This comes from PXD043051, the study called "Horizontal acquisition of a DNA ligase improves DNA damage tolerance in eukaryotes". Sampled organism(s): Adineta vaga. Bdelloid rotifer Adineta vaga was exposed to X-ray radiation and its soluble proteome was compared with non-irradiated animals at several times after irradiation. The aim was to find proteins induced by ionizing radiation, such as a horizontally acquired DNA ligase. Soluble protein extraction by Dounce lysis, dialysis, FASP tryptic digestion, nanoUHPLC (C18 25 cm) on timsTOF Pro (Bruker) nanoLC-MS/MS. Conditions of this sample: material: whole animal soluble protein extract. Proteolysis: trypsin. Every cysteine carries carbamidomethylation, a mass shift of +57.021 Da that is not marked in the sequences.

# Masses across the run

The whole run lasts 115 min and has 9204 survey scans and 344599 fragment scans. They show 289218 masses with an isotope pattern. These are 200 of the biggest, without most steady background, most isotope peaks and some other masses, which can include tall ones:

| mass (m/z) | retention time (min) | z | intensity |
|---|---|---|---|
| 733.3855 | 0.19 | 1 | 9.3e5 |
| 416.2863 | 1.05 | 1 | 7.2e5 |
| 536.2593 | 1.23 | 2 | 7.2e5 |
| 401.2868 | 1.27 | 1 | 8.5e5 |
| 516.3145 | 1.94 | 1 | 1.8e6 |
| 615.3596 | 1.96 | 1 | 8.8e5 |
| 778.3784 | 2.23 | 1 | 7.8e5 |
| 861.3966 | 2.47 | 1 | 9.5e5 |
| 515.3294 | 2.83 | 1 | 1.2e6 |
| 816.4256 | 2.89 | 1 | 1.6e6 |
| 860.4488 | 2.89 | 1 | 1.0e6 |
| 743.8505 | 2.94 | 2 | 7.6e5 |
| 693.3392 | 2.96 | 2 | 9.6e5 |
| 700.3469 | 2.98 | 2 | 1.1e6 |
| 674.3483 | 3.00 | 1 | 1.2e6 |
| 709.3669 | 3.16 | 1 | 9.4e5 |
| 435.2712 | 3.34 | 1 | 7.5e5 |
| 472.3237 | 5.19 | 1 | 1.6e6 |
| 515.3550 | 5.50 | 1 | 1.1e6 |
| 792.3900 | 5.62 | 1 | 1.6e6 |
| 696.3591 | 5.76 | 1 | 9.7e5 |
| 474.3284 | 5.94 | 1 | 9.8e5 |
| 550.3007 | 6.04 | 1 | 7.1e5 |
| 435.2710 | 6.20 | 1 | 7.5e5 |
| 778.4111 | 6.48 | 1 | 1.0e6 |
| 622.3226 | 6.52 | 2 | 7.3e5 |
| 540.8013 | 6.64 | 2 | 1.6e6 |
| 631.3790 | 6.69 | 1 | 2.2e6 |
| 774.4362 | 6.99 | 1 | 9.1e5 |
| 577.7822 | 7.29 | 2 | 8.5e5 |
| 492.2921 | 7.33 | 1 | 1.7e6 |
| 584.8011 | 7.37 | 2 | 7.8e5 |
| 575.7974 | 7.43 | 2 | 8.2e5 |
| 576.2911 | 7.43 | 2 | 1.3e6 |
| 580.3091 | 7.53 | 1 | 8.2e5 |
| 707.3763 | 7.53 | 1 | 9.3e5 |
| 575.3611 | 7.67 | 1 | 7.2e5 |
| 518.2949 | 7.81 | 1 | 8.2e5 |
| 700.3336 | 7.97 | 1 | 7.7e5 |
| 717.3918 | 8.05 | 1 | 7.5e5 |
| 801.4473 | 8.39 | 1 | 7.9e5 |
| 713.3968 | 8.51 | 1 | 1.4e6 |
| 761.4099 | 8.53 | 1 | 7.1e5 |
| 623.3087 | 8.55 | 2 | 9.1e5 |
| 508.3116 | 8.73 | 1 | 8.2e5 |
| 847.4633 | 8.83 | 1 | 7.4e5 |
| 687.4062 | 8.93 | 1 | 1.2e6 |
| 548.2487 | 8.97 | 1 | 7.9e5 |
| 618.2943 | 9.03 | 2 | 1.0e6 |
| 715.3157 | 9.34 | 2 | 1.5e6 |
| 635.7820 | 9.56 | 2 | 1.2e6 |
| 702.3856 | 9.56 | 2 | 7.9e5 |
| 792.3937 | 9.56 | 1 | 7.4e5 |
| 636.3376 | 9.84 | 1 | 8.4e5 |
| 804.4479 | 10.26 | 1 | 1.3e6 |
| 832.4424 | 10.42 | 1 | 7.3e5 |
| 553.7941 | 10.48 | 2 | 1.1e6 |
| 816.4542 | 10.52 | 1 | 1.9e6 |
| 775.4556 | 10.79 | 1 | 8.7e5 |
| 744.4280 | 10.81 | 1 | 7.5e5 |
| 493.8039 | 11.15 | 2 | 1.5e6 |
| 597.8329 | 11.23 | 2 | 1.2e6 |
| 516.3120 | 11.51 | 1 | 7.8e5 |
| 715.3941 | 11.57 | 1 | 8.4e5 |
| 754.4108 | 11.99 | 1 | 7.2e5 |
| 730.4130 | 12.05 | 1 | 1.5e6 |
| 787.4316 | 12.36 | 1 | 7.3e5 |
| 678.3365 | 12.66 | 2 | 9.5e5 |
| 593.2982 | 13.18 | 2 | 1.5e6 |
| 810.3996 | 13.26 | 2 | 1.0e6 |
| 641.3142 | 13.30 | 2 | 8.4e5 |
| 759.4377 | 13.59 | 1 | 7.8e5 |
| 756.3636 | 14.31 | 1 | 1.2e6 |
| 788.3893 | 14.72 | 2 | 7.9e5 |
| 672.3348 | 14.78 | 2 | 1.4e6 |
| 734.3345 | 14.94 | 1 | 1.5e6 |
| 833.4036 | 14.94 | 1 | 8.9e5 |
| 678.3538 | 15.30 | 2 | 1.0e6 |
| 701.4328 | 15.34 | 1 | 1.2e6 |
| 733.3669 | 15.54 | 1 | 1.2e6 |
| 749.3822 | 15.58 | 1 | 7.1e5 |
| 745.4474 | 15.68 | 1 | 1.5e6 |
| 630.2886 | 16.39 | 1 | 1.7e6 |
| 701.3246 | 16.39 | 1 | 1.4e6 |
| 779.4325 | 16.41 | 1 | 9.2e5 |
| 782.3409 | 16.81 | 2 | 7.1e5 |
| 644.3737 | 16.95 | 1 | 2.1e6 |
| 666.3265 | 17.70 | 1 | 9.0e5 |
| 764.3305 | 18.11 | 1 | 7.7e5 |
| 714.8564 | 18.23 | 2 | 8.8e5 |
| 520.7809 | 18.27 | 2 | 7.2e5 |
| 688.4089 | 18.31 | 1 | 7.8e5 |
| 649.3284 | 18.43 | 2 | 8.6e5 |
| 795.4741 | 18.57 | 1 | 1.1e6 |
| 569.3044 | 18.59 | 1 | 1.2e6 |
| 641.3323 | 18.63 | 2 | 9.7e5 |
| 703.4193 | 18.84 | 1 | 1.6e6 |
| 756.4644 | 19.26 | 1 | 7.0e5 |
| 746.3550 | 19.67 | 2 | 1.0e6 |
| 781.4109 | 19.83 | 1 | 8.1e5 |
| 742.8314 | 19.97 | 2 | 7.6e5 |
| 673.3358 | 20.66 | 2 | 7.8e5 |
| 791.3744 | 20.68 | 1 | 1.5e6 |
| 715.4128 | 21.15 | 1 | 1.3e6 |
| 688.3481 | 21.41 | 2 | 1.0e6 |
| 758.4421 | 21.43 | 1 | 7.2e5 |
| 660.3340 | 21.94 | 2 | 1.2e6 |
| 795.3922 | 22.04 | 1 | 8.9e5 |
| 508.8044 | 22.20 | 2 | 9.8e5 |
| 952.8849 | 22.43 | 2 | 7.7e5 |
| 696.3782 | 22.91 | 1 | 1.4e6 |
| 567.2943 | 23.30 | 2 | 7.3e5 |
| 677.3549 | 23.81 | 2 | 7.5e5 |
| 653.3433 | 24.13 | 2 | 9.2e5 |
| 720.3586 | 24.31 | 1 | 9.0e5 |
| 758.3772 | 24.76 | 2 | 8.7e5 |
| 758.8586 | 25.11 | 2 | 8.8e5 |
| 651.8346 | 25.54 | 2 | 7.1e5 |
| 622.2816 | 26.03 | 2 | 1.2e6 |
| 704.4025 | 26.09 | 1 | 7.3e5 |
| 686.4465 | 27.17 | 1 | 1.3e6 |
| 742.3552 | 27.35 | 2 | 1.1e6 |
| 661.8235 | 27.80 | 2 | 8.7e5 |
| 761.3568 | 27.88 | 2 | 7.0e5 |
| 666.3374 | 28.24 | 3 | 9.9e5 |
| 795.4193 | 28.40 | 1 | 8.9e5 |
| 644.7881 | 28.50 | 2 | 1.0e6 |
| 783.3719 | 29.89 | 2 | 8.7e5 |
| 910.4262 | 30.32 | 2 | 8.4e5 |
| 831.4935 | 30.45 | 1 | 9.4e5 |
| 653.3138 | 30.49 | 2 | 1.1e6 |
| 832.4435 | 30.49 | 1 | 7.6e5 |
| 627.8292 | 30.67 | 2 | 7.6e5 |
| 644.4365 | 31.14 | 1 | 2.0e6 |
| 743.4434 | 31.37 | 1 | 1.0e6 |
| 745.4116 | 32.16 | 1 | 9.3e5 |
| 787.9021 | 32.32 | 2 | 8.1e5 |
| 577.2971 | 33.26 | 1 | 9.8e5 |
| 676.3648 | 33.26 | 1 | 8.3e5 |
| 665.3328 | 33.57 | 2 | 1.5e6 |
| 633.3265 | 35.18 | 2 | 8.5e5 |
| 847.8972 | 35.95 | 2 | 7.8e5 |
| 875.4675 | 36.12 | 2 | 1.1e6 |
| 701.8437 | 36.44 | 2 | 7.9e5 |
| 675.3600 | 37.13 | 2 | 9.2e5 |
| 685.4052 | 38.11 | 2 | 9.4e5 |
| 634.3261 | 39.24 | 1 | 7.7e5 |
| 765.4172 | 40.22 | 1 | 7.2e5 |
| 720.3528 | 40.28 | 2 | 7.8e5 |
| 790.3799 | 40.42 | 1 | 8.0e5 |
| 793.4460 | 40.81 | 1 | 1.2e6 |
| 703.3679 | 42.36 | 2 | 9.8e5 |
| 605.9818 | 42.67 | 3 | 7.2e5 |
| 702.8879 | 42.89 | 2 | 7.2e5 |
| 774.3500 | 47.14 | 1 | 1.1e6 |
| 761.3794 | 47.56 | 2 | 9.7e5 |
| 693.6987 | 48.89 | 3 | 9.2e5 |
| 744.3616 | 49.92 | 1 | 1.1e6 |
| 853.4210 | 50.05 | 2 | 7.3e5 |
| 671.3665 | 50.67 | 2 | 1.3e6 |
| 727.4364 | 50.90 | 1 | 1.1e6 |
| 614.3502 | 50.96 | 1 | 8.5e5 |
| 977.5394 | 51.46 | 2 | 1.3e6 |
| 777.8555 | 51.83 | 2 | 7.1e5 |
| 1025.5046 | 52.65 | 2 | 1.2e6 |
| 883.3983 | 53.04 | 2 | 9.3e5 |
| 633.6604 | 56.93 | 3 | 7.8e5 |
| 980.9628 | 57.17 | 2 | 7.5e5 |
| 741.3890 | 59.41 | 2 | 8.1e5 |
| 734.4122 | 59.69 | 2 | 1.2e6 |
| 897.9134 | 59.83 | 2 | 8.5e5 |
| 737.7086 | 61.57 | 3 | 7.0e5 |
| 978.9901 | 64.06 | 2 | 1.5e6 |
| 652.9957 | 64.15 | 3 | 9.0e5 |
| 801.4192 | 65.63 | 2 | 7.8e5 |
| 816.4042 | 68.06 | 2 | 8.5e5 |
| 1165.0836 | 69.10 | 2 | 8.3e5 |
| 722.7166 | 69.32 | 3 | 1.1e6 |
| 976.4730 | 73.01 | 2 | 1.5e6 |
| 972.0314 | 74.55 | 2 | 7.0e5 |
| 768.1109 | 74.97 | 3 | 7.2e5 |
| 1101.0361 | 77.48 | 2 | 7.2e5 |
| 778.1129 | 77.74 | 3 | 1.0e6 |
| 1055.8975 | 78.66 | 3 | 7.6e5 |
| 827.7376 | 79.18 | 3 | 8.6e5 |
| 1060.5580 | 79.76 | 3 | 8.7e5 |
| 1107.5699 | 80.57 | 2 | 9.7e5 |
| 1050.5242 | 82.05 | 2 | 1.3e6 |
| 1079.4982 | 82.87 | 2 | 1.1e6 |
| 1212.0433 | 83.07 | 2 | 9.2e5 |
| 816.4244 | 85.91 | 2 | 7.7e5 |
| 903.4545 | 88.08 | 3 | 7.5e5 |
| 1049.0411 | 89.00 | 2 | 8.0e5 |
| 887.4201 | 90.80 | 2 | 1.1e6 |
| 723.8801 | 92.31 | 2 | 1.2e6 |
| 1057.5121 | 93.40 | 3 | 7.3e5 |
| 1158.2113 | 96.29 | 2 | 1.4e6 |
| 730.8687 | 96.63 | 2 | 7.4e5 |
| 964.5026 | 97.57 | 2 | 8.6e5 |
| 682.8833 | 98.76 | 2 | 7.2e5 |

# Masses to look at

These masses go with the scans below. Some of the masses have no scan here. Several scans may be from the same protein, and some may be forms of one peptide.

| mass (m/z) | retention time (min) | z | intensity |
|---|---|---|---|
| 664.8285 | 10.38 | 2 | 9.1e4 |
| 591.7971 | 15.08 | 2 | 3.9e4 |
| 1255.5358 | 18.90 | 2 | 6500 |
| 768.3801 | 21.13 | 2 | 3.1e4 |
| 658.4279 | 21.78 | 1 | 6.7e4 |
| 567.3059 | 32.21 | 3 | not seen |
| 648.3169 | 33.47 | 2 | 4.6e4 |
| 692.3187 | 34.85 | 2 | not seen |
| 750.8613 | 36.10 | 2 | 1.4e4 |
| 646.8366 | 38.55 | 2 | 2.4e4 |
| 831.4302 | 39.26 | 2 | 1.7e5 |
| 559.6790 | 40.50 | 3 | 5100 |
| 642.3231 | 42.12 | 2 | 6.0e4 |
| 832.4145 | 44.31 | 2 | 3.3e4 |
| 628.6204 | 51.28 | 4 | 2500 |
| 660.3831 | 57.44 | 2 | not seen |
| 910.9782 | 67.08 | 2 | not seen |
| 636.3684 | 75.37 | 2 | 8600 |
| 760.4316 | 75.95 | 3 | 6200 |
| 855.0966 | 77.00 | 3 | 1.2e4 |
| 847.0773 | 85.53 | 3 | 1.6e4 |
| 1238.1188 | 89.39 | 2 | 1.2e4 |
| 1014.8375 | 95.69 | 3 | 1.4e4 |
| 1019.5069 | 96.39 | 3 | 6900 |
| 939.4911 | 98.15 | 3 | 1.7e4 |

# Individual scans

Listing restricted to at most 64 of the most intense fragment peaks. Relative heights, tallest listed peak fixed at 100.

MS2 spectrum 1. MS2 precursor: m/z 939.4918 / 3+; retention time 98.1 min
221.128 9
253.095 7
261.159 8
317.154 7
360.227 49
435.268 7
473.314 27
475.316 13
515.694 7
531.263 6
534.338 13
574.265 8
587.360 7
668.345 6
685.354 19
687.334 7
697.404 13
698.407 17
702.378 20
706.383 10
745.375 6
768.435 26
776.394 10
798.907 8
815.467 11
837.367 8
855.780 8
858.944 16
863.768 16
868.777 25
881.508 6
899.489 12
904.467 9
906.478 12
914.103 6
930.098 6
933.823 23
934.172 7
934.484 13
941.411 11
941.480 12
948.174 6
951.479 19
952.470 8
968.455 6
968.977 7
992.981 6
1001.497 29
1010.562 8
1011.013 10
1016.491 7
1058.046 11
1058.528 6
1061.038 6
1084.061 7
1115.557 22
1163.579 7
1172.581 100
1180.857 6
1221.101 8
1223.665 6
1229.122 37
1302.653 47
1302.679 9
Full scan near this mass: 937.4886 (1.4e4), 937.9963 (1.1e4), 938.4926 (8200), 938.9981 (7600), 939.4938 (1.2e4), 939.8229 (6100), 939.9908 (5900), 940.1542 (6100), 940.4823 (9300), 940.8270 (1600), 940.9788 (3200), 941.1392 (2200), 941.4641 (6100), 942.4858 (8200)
Candidate sequences: {"VLFLNDLTNAIEHDPNELAYVFLR": "secure"}
Identified fragments:
  261.159 internal-LF
  360.227 b3
  435.268 y3
  473.314 b4
  534.338 y4
  587.360 b5
  685.354 b6-NH3
  697.404 y5
  702.378 b6
  768.435 y6
  815.467 b7
  868.777 y22^3
  881.508 y7
  899.489 b8-NH3
  933.823 precursor-NH3^3
  992.981 y17-NH3^2
  1001.497 y17^2
  1010.562 y8
  1016.491 b18-NH3^2
  1058.046 y18^2
  1115.557 y19^2
  1163.579 y20-H2O^2
  1172.581 y20^2
  1229.122 y21^2
  1302.653 y22^2

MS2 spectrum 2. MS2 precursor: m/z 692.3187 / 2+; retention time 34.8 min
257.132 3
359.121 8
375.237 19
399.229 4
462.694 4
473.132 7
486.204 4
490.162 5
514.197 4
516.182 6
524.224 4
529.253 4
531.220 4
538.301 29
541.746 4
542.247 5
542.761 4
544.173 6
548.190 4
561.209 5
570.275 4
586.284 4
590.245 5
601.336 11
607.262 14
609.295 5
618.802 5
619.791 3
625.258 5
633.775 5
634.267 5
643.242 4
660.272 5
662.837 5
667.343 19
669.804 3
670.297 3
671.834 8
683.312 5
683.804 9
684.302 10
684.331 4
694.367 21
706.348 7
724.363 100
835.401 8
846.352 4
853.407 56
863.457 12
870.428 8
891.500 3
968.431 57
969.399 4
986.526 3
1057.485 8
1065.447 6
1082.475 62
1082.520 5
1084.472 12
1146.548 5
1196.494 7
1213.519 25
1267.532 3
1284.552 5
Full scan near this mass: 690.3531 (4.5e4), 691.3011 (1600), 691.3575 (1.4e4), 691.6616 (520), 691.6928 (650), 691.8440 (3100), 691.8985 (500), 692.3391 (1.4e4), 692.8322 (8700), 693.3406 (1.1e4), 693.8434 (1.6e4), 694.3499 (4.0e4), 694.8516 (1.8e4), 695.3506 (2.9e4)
Candidate sequences: {"VAMNDEGEYSIR": "secure"}
Identified fragments:
  359.121 internal-NDE
  375.237 y3
  490.162 internal-MNDE
  514.197 b5-NH3
  531.220 b5
  538.301 y4
  541.746 y9^2
  542.247 y9^2+i
  607.262 y10^2
  633.775 y11-H2O^2
  634.267 y11-NH3^2
  643.242 b6-NH3
  660.272 b6
  667.343 y5
  683.312 precursor-H2O^2
  683.804 precursor-NH3^2
  684.302 precursor-NH3^2+i
  706.348 y6-H2O
  724.363 y6
  835.401 y7-H2O
  853.407 y7
  968.431 y8
  1065.447 y9-NH3
  1082.475 y9
  1196.494 y10-NH3
  1213.519 y10
  1267.532 y11-NH3
  1284.552 y11

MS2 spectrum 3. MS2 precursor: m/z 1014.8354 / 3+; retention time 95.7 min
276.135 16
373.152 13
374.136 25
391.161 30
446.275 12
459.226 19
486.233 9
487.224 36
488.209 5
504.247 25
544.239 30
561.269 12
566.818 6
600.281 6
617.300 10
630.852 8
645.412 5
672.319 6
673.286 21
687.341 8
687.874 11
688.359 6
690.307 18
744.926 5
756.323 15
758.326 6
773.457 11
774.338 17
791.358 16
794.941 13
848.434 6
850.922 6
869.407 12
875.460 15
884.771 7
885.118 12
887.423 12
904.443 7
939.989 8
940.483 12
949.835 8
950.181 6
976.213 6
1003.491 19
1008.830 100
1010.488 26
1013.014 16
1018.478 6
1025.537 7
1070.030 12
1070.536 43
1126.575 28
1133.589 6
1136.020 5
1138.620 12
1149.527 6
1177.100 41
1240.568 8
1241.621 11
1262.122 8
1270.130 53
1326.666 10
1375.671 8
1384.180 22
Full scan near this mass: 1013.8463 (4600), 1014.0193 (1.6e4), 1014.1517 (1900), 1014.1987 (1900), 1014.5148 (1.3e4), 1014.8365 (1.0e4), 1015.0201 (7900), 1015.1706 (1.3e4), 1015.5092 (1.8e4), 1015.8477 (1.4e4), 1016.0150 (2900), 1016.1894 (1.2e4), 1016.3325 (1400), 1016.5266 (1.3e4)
Candidate sequences: {"QFDLGETLNFECTLNKPFDDIVWLK": "secure"}
Identified fragments:
  276.135 b2
  373.152 b3-H2O
  374.136 b3-NH3
  391.161 b3
  446.275 y3
  486.233 b4-H2O
  487.224 b4-NH3
  504.247 b4
  544.239 b5-NH3
  561.269 b5
  630.852 y10^2
  673.286 b6-NH3
  687.874 y11^2
  690.307 b6
  773.457 y6
  774.338 b7-NH3
  791.358 b7
  794.941 y13^2
  887.423 b8-NH3
  904.443 b8
  1008.830 precursor-H2O^3
  1013.014 y16^2
  1018.478 b9
  1070.030 y17^2
  1126.575 y18^2
  1177.100 y19^2
  1240.568 b21-H2O^2
  1241.621 y20^2
  1270.130 y21^2
  1326.666 y22^2
  1375.671 y23-NH3^2
  1384.180 y23^2

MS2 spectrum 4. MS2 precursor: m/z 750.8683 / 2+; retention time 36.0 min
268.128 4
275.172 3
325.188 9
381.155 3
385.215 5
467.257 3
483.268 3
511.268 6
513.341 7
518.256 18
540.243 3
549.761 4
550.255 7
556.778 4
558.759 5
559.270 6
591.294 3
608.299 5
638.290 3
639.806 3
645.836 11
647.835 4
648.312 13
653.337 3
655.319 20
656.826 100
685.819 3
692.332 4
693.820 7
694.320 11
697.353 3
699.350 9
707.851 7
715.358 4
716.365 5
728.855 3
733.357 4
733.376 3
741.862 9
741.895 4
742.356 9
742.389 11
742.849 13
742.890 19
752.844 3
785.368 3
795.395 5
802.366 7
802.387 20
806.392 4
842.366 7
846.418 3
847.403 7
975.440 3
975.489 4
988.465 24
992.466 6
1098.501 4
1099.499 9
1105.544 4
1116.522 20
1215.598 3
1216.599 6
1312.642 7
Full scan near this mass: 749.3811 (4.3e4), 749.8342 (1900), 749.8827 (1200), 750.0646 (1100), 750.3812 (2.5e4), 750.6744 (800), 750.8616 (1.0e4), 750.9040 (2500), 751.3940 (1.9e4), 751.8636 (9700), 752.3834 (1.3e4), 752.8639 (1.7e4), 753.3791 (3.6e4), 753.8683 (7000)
Candidate sequences: {"STPVQWFHDQQK": "secure"}
Identified fragments:
  268.128 b3-H2O
  275.172 y2
  325.188 internal-PVQ
  381.155 internal-HDQ
  385.215 b4
  511.268 internal-PVQW
  518.256 y4
  549.761 b9^2
  550.255 y8-NH3^2
  558.759 y8^2
  608.299 y9^2
  638.290 y5-NH3
  648.312 y10-NH3^2
  655.319 y5
  656.826 y10^2
  699.350 b6
  741.862 precursor-H2O^2
  742.356 precursor-NH3^2
  785.368 y6-NH3
  795.395 internal-PVQWFH
  802.387 y6
  846.418 b7
  988.465 y7
  1098.501 b9
  1099.499 y8-NH3
  1116.522 y8
  1215.598 y9
  1312.642 y10

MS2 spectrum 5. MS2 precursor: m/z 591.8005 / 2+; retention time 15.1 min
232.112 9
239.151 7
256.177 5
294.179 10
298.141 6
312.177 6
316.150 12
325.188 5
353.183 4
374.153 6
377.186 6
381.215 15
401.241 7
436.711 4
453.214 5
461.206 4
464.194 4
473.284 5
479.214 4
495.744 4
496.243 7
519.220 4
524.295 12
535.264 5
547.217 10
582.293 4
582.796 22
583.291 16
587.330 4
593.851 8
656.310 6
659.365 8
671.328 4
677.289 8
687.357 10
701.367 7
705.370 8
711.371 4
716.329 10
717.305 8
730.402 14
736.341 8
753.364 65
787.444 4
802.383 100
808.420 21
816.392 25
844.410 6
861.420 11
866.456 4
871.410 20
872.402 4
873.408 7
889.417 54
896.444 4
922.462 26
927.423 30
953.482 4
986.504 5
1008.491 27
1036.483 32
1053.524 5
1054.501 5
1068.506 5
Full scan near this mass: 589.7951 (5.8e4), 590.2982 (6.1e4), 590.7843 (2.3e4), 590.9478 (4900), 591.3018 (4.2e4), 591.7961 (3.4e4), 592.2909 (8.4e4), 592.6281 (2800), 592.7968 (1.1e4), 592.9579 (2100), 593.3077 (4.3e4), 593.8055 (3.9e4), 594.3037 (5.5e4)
Candidate sequences: {"LDSLPTNEHR isolated at M+1": "secure"}
Identified fragments:
  298.141 b3-H2O
  312.177 y2
  316.150 b3
  377.186 y6^2
  582.293 precursor-H2O^2
  582.796 precursor-H2O^2+i
  656.310 y5
  736.341 y6-NH3
  753.364 y6
  866.456 y7
  953.482 y8
  1068.506 y9

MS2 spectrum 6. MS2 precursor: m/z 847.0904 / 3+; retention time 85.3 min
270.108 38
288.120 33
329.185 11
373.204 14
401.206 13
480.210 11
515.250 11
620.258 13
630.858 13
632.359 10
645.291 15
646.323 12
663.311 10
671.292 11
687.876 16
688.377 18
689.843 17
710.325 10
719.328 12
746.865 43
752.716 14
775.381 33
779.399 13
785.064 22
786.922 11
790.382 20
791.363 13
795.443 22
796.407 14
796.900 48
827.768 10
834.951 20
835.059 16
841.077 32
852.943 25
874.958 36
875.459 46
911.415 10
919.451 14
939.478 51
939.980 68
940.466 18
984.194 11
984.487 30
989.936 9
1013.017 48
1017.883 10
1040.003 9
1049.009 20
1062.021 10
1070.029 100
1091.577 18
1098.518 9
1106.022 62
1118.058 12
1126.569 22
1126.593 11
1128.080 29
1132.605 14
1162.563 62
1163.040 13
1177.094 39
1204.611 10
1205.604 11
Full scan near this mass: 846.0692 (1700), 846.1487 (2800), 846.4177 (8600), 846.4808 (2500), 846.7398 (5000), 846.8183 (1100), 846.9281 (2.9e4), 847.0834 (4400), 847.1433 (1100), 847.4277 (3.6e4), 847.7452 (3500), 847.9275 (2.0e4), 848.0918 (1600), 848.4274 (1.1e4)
Compared with scan 3, this peptide measures about 503.24 Da lighter. Recurring here: scan 3's y10^2, y11^2, y16^2, y17^2, y18^2 and y19^2. Shifted by that mass: that scan's b7 to 288.120 (b3 here), b8 to 401.206 (b4 here), b9 to 515.250 (b5 here).
Candidate sequences: {"GETLNFECTLNKPFDDIVWLK": "probable"}
Identified fragments:
  270.108 b3-H2O
  288.120 b3
  329.185 internal-TLN
  401.206 b4
  515.250 b5
  630.858 y10^2
  645.291 b6-NH3
  687.876 y11^2
  688.377 y11^2+i
  791.363 b7
  841.077 precursor-H2O^3
  874.958 y14^2
  875.459 y14^2+i
  939.478 y15^2
  939.980 y15^2+i
  1013.017 y16^2
  1070.029 y17^2
  1118.058 y18-NH3^2
  1126.569 y18^2
  1132.605 y9
  1177.094 y19^2

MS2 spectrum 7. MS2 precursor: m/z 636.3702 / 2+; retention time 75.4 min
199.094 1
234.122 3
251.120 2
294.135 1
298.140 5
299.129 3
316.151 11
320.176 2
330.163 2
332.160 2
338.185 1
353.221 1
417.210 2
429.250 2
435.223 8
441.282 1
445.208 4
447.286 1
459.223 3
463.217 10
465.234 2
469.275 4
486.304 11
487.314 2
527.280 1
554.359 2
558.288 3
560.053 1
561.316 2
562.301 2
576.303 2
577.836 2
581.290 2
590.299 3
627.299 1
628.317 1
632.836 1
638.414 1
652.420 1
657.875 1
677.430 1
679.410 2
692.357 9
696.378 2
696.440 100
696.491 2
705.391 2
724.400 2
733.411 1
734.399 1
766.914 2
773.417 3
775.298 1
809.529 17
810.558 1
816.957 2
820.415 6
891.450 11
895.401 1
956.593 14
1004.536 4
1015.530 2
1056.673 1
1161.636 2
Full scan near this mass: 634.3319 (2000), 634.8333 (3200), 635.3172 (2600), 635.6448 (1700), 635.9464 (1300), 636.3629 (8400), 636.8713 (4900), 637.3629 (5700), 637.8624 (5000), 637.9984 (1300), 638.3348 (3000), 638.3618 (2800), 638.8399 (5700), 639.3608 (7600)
Candidate sequences: {"ESVFIPIPITR": "probable"}
Identified fragments:
  298.140 b3-H2O
  316.151 b3
  435.223 a4
  445.208 b4-H2O
  463.217 b4
  469.275 y4-NH3
  486.304 y4
  558.288 b5-H2O
  576.303 b5
  679.410 y6-NH3
  696.440 y6
  809.529 y7
  956.593 y8

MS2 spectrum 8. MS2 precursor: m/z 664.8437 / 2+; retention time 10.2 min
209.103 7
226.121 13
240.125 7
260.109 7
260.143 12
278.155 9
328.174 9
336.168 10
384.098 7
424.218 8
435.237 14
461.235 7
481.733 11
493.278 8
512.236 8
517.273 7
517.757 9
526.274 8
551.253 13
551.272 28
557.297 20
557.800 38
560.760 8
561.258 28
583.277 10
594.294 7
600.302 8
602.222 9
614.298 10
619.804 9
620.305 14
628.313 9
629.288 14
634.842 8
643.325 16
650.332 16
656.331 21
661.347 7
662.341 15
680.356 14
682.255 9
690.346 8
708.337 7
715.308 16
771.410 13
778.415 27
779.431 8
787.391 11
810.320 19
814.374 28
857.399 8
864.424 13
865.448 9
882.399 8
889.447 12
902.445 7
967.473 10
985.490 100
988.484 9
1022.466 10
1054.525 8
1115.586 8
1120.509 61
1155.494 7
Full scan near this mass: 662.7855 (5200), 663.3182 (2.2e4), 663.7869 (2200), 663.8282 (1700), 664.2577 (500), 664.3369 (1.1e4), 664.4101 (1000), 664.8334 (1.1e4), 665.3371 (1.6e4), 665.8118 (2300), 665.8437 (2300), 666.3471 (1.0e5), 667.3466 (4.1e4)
Candidate sequences: {"TNKPTHVSWMK": "secure"}
Identified fragments:
  260.143 y2-H2O
  278.155 y2
  336.168 internal-PTH
  424.218 b4-NH3
  435.237 internal-PTHV
  517.273 b9-H2O^2
  517.757 b9-NH3^2
  526.274 b9^2
  551.272 y4
  557.297 y9^2
  583.277 b10-NH3^2
  650.332 y5
  656.331 precursor-NH3^2
  661.347 b6-H2O
  778.415 b7
  787.391 y6
  865.448 b8
  967.473 y8-H2O
  985.490 y8

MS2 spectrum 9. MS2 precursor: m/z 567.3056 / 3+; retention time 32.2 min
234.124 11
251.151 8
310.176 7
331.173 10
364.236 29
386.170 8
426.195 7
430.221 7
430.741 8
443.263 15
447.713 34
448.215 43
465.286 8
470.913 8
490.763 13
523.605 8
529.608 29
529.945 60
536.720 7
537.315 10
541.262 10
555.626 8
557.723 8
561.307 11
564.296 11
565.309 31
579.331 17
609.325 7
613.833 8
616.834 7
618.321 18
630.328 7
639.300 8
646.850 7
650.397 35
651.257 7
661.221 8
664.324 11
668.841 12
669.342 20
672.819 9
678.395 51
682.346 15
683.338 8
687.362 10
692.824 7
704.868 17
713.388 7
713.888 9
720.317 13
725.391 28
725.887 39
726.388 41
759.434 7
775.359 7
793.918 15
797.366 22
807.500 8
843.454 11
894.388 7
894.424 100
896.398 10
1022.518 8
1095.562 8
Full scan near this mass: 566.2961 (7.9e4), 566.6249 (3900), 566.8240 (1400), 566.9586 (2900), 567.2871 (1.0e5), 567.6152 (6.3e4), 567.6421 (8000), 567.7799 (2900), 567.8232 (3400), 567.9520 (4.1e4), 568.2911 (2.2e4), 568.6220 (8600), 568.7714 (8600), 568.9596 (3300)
Candidate sequences: no reliable match

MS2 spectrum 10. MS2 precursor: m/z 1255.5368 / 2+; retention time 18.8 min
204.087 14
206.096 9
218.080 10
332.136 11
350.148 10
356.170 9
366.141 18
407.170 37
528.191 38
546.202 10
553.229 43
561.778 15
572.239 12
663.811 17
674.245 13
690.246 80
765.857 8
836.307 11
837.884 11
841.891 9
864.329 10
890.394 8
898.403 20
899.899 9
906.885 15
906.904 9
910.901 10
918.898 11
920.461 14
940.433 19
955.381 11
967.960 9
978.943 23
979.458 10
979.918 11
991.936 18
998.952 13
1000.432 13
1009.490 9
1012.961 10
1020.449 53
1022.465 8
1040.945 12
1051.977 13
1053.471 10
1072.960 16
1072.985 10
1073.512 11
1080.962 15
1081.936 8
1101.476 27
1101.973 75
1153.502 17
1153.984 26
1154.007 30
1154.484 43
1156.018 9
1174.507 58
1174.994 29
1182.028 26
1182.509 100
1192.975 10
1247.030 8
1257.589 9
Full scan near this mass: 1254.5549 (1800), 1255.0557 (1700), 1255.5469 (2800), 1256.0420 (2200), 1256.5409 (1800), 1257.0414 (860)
Candidate sequences: unknown

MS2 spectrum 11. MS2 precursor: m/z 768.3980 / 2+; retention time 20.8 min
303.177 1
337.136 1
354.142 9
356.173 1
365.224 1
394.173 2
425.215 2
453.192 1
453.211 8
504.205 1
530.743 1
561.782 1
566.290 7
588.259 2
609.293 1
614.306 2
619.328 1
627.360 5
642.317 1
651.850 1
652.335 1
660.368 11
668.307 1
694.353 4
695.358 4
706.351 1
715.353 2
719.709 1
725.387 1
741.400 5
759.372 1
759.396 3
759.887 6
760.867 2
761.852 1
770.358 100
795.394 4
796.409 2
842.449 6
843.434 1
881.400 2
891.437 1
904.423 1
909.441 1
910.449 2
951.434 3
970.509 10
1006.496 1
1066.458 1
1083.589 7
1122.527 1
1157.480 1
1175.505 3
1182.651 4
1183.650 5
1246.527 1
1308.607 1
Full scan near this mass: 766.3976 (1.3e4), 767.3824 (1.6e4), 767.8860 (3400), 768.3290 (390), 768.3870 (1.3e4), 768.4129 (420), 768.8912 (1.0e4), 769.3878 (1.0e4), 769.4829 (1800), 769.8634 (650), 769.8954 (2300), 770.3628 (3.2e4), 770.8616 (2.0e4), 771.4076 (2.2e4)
Candidate sequences: {"SEHVLQTNPNIQR": "secure"}
Identified fragments:
  303.177 y2
  354.142 b3
  425.215 a4
  453.211 b4
  566.290 b5
  627.360 y5
  651.850 y11-NH3^2
  660.368 y11^2
  694.353 b6
  741.400 y6
  759.396 precursor-H2O^2
  759.887 precursor-NH3^2
  795.394 b7
  842.449 y7
  891.437 b8-H2O
  909.441 b8
  970.509 y8
  1006.496 b9
  1083.589 y9
  1182.651 y10
  1183.650 y10+i

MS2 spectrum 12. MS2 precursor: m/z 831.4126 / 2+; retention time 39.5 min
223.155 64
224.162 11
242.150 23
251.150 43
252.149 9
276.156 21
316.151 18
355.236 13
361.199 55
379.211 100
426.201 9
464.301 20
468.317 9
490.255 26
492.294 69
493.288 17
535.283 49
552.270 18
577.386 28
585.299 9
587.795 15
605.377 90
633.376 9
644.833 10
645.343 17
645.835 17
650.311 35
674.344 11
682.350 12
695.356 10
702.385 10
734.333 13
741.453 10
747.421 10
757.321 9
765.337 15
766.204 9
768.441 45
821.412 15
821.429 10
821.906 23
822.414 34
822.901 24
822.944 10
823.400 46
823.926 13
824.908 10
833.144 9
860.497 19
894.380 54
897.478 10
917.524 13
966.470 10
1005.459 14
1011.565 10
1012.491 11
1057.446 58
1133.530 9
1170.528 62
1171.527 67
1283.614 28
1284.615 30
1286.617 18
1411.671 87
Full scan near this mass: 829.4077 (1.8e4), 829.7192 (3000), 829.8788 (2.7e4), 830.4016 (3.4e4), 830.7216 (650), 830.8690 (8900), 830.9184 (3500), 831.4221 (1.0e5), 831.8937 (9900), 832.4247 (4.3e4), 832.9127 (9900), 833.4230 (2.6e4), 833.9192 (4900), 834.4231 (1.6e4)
Candidate sequences: {"HIQIIYEDDSSSVR": "secure"}
Identified fragments:
  223.155 a2
  242.150 internal-IQ
  251.150 b2
  355.236 internal-IQI
  361.199 b3-H2O
  379.211 b3
  464.301 a4
  468.317 internal-IQII
  492.294 b4
  535.283 y5
  577.386 a5
  605.377 b5
  650.311 y6
  765.337 y7
  768.441 b6
  822.901 precursor-NH3^2
  823.400 precursor-NH3^2+i
  894.380 y8
  897.478 b7
  1057.446 y9
  1170.528 y10
  1171.527 y10+i
  1283.614 y11
  1284.615 y11+i
  1411.671 y12

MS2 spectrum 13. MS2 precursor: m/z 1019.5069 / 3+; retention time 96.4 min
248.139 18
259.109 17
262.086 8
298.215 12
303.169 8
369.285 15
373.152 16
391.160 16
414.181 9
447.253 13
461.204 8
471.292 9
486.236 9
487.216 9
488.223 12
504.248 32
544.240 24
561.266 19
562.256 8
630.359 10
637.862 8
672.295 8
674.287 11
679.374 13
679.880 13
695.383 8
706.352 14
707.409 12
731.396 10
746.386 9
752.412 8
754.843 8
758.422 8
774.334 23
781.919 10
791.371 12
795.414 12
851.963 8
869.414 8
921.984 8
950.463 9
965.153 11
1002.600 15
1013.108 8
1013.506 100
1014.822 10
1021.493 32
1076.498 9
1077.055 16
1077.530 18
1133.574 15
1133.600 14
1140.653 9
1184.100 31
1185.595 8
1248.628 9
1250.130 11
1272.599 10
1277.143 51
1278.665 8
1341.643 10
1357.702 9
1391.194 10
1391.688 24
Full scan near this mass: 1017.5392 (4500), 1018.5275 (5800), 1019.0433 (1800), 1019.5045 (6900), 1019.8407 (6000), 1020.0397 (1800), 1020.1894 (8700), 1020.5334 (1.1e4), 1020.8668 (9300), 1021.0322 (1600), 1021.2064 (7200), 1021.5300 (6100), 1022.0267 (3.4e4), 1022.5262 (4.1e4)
Candidate sequences: {"QFDLGETLNFECTLNKPFDEIVWLK": "probable"}
Identified fragments:
  248.139 a2
  259.109 b2-NH3
  262.086 internal-CT
  373.152 b3-H2O
  391.160 b3
  486.236 b4-H2O
  487.216 b4-NH3
  504.248 b4
  544.240 b5-NH3
  561.266 b5
  637.862 y10^2
  672.295 b6-H2O
  774.334 b7-NH3
  791.371 b7
  1013.506 precursor-H2O^3
  1077.055 y17^2
  1133.574 y18^2
  1184.100 y19^2
  1248.628 y20^2
  1277.143 y21^2
  1391.194 y23^2
  1391.688 y23^2+i

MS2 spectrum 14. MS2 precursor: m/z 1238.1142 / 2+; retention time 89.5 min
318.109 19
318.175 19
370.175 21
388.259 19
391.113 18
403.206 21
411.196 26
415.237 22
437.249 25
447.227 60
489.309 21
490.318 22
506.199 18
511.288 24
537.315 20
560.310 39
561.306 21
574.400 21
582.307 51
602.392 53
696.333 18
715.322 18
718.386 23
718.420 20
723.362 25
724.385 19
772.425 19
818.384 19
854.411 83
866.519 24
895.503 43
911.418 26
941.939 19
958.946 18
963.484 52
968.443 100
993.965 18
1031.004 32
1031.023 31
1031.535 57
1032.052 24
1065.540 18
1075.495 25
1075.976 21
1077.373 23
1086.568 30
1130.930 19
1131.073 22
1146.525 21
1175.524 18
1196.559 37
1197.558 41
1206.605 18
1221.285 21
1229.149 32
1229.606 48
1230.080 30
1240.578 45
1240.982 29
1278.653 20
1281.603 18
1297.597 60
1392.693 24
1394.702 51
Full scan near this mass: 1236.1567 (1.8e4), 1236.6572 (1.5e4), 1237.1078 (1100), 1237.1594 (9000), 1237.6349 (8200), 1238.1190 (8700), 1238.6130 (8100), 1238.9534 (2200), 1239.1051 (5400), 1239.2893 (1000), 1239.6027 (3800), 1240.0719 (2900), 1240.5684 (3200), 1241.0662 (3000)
Candidate sequences: {"VLIYLDDMTLTDIGSQDGSYVR isolated at M+1": "probable"}
Identified fragments:
  437.249 y3
  447.227 internal-MTLT
  489.309 b4
  574.400 a5
  602.392 b5
  696.333 y6
  911.418 y8
  963.484 b8
  968.443 y9
  1196.559 y11
  1197.558 y11+i
  1278.653 b11
  1297.597 y12
  1392.693 y13-H2O

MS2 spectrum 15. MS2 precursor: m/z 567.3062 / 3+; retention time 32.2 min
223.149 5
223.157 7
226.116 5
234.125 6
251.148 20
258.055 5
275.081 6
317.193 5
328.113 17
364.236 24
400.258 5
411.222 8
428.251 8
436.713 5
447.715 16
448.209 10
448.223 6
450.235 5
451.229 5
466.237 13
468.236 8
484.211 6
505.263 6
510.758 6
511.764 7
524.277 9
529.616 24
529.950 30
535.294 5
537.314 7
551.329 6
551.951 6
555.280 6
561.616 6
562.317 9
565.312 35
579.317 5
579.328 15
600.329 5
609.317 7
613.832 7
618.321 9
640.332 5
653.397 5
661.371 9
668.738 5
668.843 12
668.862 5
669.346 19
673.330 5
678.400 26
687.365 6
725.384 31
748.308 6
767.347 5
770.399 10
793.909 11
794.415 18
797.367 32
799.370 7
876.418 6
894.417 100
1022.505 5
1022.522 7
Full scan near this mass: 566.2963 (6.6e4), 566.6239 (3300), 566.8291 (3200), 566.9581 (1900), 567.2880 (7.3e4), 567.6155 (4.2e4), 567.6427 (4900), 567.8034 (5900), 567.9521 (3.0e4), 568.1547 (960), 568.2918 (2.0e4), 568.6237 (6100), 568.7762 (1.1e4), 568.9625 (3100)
Candidate sequences: unidentified

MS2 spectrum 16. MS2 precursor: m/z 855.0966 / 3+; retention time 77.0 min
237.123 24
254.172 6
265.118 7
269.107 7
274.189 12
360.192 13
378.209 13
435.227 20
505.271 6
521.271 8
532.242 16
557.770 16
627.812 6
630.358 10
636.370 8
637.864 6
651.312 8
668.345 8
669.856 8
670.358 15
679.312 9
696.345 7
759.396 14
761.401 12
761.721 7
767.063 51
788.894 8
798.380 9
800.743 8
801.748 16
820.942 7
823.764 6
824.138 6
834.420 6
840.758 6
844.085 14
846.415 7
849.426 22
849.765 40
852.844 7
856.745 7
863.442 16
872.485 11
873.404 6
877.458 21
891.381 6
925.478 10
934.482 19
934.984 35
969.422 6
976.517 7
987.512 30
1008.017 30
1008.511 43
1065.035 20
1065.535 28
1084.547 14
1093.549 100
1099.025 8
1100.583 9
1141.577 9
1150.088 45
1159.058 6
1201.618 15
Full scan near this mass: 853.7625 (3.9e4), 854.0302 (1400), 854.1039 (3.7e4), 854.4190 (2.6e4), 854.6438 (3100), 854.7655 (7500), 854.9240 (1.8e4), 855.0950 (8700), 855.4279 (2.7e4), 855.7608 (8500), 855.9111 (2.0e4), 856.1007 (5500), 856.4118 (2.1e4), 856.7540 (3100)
Candidate sequences: {"YTLGNFNNSTLHTLDIDNLELR": "secure"}
Identified fragments:
  237.123 a2
  265.118 b2
  360.192 b3-H2O
  378.209 b3
  435.227 b4
  532.242 b5-NH3
  668.345 a6
  669.856 y11^2
  679.312 b6-NH3
  696.345 b6
  759.396 y6
  767.063 y20^3
  788.894 b14^2
  800.743 y21^3
  846.415 b15^2
  849.426 precursor-NH3^3
  849.765 precursor-NH3^3+i
  872.485 y7
  877.458 y15^2
  925.478 y16-H2O^2
  934.482 y16^2
  934.984 y16^2+i
  987.512 y8
  1008.017 y17^2
  1008.511 y17^2+i
  1065.035 y18^2
  1065.535 y18^2+i
  1084.547 y19-H2O^2
  1093.549 y19^2
  1100.583 y9
  1141.577 y20-NH3^2
  1150.088 y20^2

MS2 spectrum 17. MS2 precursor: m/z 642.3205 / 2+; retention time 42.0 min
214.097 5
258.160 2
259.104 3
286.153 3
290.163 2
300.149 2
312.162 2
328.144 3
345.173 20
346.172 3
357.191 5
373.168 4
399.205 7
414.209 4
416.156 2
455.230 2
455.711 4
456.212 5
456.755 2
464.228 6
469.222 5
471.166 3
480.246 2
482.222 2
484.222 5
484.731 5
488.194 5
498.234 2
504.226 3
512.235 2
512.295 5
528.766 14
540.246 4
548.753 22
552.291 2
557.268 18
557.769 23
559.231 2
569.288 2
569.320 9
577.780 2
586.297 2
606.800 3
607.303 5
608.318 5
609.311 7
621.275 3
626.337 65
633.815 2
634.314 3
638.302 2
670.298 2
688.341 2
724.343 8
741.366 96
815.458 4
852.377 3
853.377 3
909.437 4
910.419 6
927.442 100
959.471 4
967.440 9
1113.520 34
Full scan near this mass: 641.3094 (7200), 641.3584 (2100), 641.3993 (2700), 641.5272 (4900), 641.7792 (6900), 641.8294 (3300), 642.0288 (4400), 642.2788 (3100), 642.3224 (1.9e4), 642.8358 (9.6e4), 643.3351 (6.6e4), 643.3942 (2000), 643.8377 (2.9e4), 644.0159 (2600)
Candidate sequences: {"AVWWDGGIHSR": "secure"}
Identified fragments:
  258.160 internal-VW-CO
  286.153 internal-VW
  345.173 internal-WW-CO
  357.191 b3
  373.168 internal-WW
  399.205 y3
  416.156 internal-WDGG
  455.711 y8-NH3^2
  464.228 y8^2
  488.194 internal-WWD
  512.295 y4
  548.753 y9-NH3^2
  552.291 y5-NH3
  557.268 y9^2
  557.769 y9^2+i
  569.320 y5
  606.800 y10^2
  607.303 y10^2+i
  608.318 y6-H2O
  609.311 y6-NH3
  626.337 y6
  633.815 precursor-NH3^2
  634.314 precursor-NH3^2+i
  724.343 y7-NH3
  741.366 y7
  909.437 y8-H2O
  910.419 y8-NH3
  927.442 y8
  1113.520 y9

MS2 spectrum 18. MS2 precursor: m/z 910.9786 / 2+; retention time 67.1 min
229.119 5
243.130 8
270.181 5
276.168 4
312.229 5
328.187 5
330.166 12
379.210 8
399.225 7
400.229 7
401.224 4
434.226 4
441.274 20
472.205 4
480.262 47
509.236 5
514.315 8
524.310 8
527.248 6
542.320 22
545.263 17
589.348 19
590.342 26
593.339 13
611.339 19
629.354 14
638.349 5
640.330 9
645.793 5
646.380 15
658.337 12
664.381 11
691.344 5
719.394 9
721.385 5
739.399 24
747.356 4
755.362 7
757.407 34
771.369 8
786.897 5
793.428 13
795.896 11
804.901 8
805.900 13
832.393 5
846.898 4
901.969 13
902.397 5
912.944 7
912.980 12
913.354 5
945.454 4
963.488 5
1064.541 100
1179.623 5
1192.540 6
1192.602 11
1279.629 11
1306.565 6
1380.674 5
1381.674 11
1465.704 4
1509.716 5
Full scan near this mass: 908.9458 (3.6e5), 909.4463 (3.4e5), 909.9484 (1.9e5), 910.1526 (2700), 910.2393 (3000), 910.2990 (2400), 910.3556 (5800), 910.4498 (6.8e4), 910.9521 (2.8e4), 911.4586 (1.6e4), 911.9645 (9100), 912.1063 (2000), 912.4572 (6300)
Candidate sequences: {"LVVETSQP[Oxidation]ASEAIWFK": "favoured"}
Identified fragments:
  229.119 internal-VE
  312.229 b3
  328.187 internal-VVE
  330.166 internal-VET
  441.274 b4
  472.205 internal-P[Oxidation]ASEA
  480.262 y3
  524.310 b5-H2O
  542.320 b5
  593.339 y4
  611.339 b6-H2O
  629.354 b6
  640.330 y11^2
  664.381 y5
  739.399 b7-H2O
  755.362 y13^2
  757.407 b7
  793.428 y6
  795.896 y14-H2O^2
  804.901 y14^2
  901.969 precursor-H2O^2
  1064.541 y9
  1192.602 y10
  1279.629 y11
  1380.674 y12
  1509.716 y13

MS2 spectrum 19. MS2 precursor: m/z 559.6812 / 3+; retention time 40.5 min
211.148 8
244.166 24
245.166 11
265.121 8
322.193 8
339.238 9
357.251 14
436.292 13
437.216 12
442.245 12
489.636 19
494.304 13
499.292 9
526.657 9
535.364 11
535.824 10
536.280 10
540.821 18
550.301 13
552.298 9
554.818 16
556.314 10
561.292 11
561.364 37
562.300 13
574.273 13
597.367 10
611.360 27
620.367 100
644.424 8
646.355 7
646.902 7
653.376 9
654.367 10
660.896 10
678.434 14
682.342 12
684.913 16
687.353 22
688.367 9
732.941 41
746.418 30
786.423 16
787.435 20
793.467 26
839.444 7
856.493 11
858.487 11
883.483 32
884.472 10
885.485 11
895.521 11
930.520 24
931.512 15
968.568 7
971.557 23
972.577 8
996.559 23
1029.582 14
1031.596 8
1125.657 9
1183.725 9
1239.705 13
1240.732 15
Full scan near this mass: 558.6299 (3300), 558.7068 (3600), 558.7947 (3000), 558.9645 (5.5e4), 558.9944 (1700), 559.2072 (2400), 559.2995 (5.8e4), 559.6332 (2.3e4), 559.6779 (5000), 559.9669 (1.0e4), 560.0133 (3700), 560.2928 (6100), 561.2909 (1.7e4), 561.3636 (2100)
Candidate sequences: {"VLPKPIVHDALHLPK": "secure"}
Identified fragments:
  211.148 b4-NH3^2
  244.166 y2
  339.238 y3-H2O
  357.251 y3
  436.292 internal-LPKP
  437.216 internal-HDAL
  526.657 y14^3
  535.364 b5
  535.824 b10^2
  562.300 internal-PIVHD
  611.360 y11-H2O^2
  620.367 y11^2
  660.896 b12^2
  678.434 y6
  732.941 y13^2
  793.467 y7
  930.520 y8
  1029.582 y9
  1125.657 y10-NH3
  1183.725 b11

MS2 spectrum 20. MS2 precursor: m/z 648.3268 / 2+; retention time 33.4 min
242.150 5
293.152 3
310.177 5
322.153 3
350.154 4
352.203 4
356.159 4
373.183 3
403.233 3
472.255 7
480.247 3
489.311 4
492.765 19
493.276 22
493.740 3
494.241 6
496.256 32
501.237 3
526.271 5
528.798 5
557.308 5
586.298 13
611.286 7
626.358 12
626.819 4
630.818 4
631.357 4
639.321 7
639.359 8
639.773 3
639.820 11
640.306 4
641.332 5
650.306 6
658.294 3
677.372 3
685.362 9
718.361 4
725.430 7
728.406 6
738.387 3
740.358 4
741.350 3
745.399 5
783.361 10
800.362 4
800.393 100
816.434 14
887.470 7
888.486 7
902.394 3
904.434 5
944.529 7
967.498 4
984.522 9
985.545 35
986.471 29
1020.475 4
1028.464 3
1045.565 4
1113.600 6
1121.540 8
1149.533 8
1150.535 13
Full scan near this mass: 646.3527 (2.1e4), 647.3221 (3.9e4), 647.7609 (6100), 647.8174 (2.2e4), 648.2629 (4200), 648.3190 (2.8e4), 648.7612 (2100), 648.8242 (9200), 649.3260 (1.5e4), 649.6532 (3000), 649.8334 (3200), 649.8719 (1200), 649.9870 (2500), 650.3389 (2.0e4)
Candidate sequences: {"RSD[Methyl]VNVDWYK": "uncertain", "R[Methyl]SDVNVDWYK": "outside chance"}
Positional isomers that this scan does not fully resolve.
Identified fragments (first sequence):
  293.152 y2-NH3
  310.177 y2
  356.159 b3-NH3
  373.183 b3
  472.255 b4
  493.740 b8^2
  496.256 y3
  586.298 b5
  611.286 y4
  639.321 precursor-H2O^2
  639.820 precursor-NH3^2
  685.362 b6
  783.361 b7-NH3
  800.393 b7
  986.471 b8
  1121.540 y9-H2O
  1149.533 b9

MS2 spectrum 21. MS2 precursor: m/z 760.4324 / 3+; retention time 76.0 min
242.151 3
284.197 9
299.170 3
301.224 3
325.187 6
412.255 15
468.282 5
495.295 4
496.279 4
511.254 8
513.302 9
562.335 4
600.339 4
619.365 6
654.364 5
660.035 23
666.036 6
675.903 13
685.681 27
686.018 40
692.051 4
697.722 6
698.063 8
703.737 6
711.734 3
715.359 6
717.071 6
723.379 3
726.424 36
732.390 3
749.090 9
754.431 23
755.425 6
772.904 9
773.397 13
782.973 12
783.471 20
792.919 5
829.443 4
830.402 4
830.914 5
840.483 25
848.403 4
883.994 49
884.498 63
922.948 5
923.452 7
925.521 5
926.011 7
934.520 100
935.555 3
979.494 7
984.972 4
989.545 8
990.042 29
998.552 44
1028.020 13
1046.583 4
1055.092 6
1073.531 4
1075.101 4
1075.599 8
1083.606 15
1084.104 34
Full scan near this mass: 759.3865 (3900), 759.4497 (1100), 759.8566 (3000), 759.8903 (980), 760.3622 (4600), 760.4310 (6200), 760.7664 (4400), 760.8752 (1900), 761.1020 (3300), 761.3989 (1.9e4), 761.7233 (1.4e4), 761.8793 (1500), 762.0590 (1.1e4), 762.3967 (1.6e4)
Candidate sequences: {"LGIQTSDLTLNNLLNRPIQR": "secure"}
Identified fragments:
  242.151 internal-IQ
  284.197 b3
  299.170 internal-GIQ
  412.255 b4
  495.295 b5-H2O
  496.279 b5-NH3
  513.302 b5
  562.335 y9^2
  600.339 b6
  619.365 y10^2
  666.036 y17^3
  675.903 y11^2
  715.359 b7
  726.424 y12^2
  754.431 precursor-H2O^3
  782.973 y13^2
  783.471 y6
  840.483 y14^2
  883.994 b16^2
  884.498 b16^2+i
  925.521 y16-H2O^2
  926.011 y16-NH3^2
  934.520 y16^2
  989.545 y17-H2O^2
  990.042 y17-NH3^2
  998.552 y17^2
  1046.583 y18-NH3^2
  1055.092 y18^2
  1075.101 y19-NH3^2
  1075.599 y19-NH3^2+i
  1083.606 y19^2
  1084.104 y19^2+i

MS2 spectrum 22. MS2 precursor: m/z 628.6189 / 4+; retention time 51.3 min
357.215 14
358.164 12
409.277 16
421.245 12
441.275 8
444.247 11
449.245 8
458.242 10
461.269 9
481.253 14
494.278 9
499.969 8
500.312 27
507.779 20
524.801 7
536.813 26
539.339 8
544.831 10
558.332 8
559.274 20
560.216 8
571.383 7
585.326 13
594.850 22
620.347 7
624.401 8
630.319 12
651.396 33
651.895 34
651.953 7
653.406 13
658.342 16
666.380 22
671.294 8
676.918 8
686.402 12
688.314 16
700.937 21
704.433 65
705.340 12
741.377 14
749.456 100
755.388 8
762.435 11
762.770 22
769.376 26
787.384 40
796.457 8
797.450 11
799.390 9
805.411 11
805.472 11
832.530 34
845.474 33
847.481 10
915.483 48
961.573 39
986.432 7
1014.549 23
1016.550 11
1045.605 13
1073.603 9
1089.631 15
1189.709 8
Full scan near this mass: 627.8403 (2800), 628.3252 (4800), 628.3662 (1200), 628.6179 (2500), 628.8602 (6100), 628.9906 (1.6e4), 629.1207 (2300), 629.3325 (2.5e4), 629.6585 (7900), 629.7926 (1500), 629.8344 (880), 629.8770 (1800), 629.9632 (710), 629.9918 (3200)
Candidate sequences: unassigned

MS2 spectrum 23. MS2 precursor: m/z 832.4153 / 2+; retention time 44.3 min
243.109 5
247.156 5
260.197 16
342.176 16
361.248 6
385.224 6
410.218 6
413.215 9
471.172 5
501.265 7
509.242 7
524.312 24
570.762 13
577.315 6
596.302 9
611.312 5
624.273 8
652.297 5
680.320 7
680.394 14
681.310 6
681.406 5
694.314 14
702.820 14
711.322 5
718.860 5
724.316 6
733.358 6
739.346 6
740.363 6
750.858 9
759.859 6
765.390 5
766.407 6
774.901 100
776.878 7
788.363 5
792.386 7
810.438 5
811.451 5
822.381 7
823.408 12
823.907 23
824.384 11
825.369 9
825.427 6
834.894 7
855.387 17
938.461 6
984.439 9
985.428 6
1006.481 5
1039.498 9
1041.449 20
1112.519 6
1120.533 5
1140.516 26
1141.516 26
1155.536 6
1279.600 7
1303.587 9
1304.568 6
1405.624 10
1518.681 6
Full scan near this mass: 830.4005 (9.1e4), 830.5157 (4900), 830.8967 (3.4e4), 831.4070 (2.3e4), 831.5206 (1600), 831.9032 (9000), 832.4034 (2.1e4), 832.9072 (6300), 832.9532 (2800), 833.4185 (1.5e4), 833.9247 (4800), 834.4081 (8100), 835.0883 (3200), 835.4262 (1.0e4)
Candidate sequences: {"DLRPEEDEGVYTLK": "secure"}
Identified fragments:
  260.197 y2
  361.248 y3
  385.224 b3
  471.172 internal-PEED
  524.312 y4
  570.762 b10^2
  611.312 b5
  652.297 b11^2
  680.394 y6
  694.314 b12-NH3^2
  702.820 b12^2
  740.363 b6
  750.858 b13-NH3^2
  774.901 y13^2
  823.408 precursor-H2O^2
  823.907 precursor-NH3^2
  855.387 b7
  984.439 b8
  1041.449 b9
  1112.519 a10
  1140.516 b10
  1141.516 b10+i
  1279.600 y11
  1303.587 b11

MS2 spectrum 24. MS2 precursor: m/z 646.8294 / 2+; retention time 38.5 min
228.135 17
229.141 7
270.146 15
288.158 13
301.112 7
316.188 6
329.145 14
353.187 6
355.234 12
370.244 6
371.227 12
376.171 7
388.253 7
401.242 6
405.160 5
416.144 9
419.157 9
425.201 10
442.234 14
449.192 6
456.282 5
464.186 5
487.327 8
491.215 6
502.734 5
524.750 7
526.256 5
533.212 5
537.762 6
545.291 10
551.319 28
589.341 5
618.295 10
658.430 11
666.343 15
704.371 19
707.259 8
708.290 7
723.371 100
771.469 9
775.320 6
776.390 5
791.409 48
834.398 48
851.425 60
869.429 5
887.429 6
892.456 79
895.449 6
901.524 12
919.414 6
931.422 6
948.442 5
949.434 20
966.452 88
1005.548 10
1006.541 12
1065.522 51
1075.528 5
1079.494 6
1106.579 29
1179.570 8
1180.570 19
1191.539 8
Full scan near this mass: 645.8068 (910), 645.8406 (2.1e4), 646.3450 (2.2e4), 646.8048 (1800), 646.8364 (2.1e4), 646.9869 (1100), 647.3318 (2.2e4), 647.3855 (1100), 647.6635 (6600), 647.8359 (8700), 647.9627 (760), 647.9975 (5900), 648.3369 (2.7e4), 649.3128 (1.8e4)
Candidate sequences: {"LNVDQGDYQLK": "secure"}
Identified fragments:
  228.135 b2
  301.112 internal-DQG
  329.145 internal-NVD
  353.187 y6-H2O^2
  370.244 y3-H2O
  371.227 y3-NH3
  388.253 y3
  416.144 internal-DQGD
  425.201 b4-NH3
  442.234 b4
  524.750 y9-NH3^2
  551.319 y4
  666.343 y5
  723.371 y6
  834.398 y7-NH3
  851.425 y7
  948.442 y8-H2O
  949.434 y8-NH3
  966.452 y8
  1065.522 y9
  1179.570 y10

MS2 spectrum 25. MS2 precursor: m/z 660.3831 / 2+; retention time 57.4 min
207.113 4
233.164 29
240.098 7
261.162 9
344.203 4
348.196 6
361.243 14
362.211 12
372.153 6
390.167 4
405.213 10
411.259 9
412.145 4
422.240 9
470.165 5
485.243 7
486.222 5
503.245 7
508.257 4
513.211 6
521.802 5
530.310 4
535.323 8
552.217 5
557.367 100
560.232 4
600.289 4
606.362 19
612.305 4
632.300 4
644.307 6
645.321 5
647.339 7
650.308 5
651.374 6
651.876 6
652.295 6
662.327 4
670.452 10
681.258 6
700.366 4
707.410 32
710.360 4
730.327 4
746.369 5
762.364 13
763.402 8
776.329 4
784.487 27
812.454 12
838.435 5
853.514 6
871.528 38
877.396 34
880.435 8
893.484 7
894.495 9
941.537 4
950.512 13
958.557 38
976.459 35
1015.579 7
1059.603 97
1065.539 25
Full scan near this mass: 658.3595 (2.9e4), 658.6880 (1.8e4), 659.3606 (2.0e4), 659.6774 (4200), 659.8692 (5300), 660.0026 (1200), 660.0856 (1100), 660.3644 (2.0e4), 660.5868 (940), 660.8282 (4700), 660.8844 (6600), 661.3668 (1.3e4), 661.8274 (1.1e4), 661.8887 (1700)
Candidate sequences: {"FITSSNIPVLTK": "secure"}
Identified fragments:
  233.164 a2
  261.162 b2
  344.203 b3-H2O
  361.243 y3
  362.211 b3
  411.259 internal-PVLT
  521.802 y10-NH3^2
  530.310 y10^2
  557.367 y5
  632.300 b6-H2O
  650.308 b6
  651.374 precursor-H2O^2
  651.876 precursor-NH3^2
  670.452 y6
  746.369 b7-NH3
  763.402 b7
  784.487 y7
  853.514 y8-H2O
  871.528 y8
  941.537 y9-NH3
  958.557 y9
  1059.603 y10

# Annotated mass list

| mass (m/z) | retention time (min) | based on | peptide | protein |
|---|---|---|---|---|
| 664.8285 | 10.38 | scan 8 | TNKPTHVSWMK | Uncharacterized protein (A0A818HBD3) |
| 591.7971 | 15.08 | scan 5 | LDSLPTNEHR isolated at M+1 | Uncharacterized protein (A0A818HBD3) |
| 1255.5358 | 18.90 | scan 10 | not assigned | - |
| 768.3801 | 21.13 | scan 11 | SEHVLQTNPNIQR | Uncharacterized protein (A0A818HBD3) |
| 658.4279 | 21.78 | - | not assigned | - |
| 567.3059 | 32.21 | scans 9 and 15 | not assigned | - |
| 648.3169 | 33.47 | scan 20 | RSD[Methyl]VNVDWYK (site uncertain) | Uncharacterized protein (A0A818HBD3) |
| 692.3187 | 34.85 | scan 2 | VAMNDEGEYSIR | Uncharacterized protein (A0A818HBD3) |
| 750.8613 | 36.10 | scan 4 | STPVQWFHDQQK | Uncharacterized protein (A0A818HBD3) |
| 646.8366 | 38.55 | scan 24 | LNVDQGDYQLK | a variant or close relative of Uncharacterized protein (A0A818HBD3) |
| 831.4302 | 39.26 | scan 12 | HIQIIYEDDSSSVR | Uncharacterized protein (A0A818HBD3) |
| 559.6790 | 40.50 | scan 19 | VLPKPIVHDALHLPK | Uncharacterized protein (A0A818HBD3) |
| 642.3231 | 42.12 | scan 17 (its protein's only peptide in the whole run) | AVWWDGGIHSR | Peptidase M14 domain-containing protein (A0A814GR53) (rests on one peptide) |
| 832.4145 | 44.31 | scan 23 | DLRPEEDEGVYTLK | Uncharacterized protein (A0A818HBD3) |
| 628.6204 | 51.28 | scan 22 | not assigned | - |
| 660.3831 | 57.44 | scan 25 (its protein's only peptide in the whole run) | FITSSNIPVLTK | Uncharacterized protein (A0A815VV15) (rests on one peptide) |
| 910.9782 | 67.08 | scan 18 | LVVETSQP[Oxidation]ASEAIWFK (uncertain) | Uncharacterized protein (A0A818HBD3), if the peptide is right |
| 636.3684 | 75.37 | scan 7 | ESVFIPIPITR | Uncharacterized protein (A0A818HBD3) |
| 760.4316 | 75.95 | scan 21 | LGIQTSDLTLNNLLNRPIQR | Uncharacterized protein (A0A818HBD3) |
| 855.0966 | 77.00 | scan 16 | YTLGNFNNSTLHTLDIDNLELR | Uncharacterized protein (A0A818HBD3) |
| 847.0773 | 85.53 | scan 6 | GETLNFECTLNKPFDDIVWLK | Uncharacterized protein (A0A818HBD3) |
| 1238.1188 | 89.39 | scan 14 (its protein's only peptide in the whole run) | VLIYLDDMTLTDIGSQDGSYVR isolated at M+1 | Uncharacterized protein (A0A815VV15) (rests on one peptide) |
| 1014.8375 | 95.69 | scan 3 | QFDLGETLNFECTLNKPFDDIVWLK | Uncharacterized protein (A0A818HBD3) |
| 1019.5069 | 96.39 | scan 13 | QFDLGETLNFECTLNKPFDEIVWLK | Uncharacterized protein (A0A818HBD3) |
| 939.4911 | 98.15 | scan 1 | VLFLNDLTNAIEHDPNELAYVFLR | Uncharacterized protein (A0A818HBD3) |

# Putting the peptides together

- Scans 1, 2, 3, 4, 5, 6, 7, 8, 11, 12, 13, 16, 19, 20, 21, 23 and 24: 17 peptides of Uncharacterized protein (OXD698_LOCUS1558, A0A818HBD3, Adineta steineri) or of its close relatives. Scan 18 may belong here too.
- Scans 14 and 25: 2 peptides of Uncharacterized protein (XAT740_LOCUS20892, A0A815VV15, Adineta ricciae). These scans cover residues 24-45 and 95-106 of its 122 residues.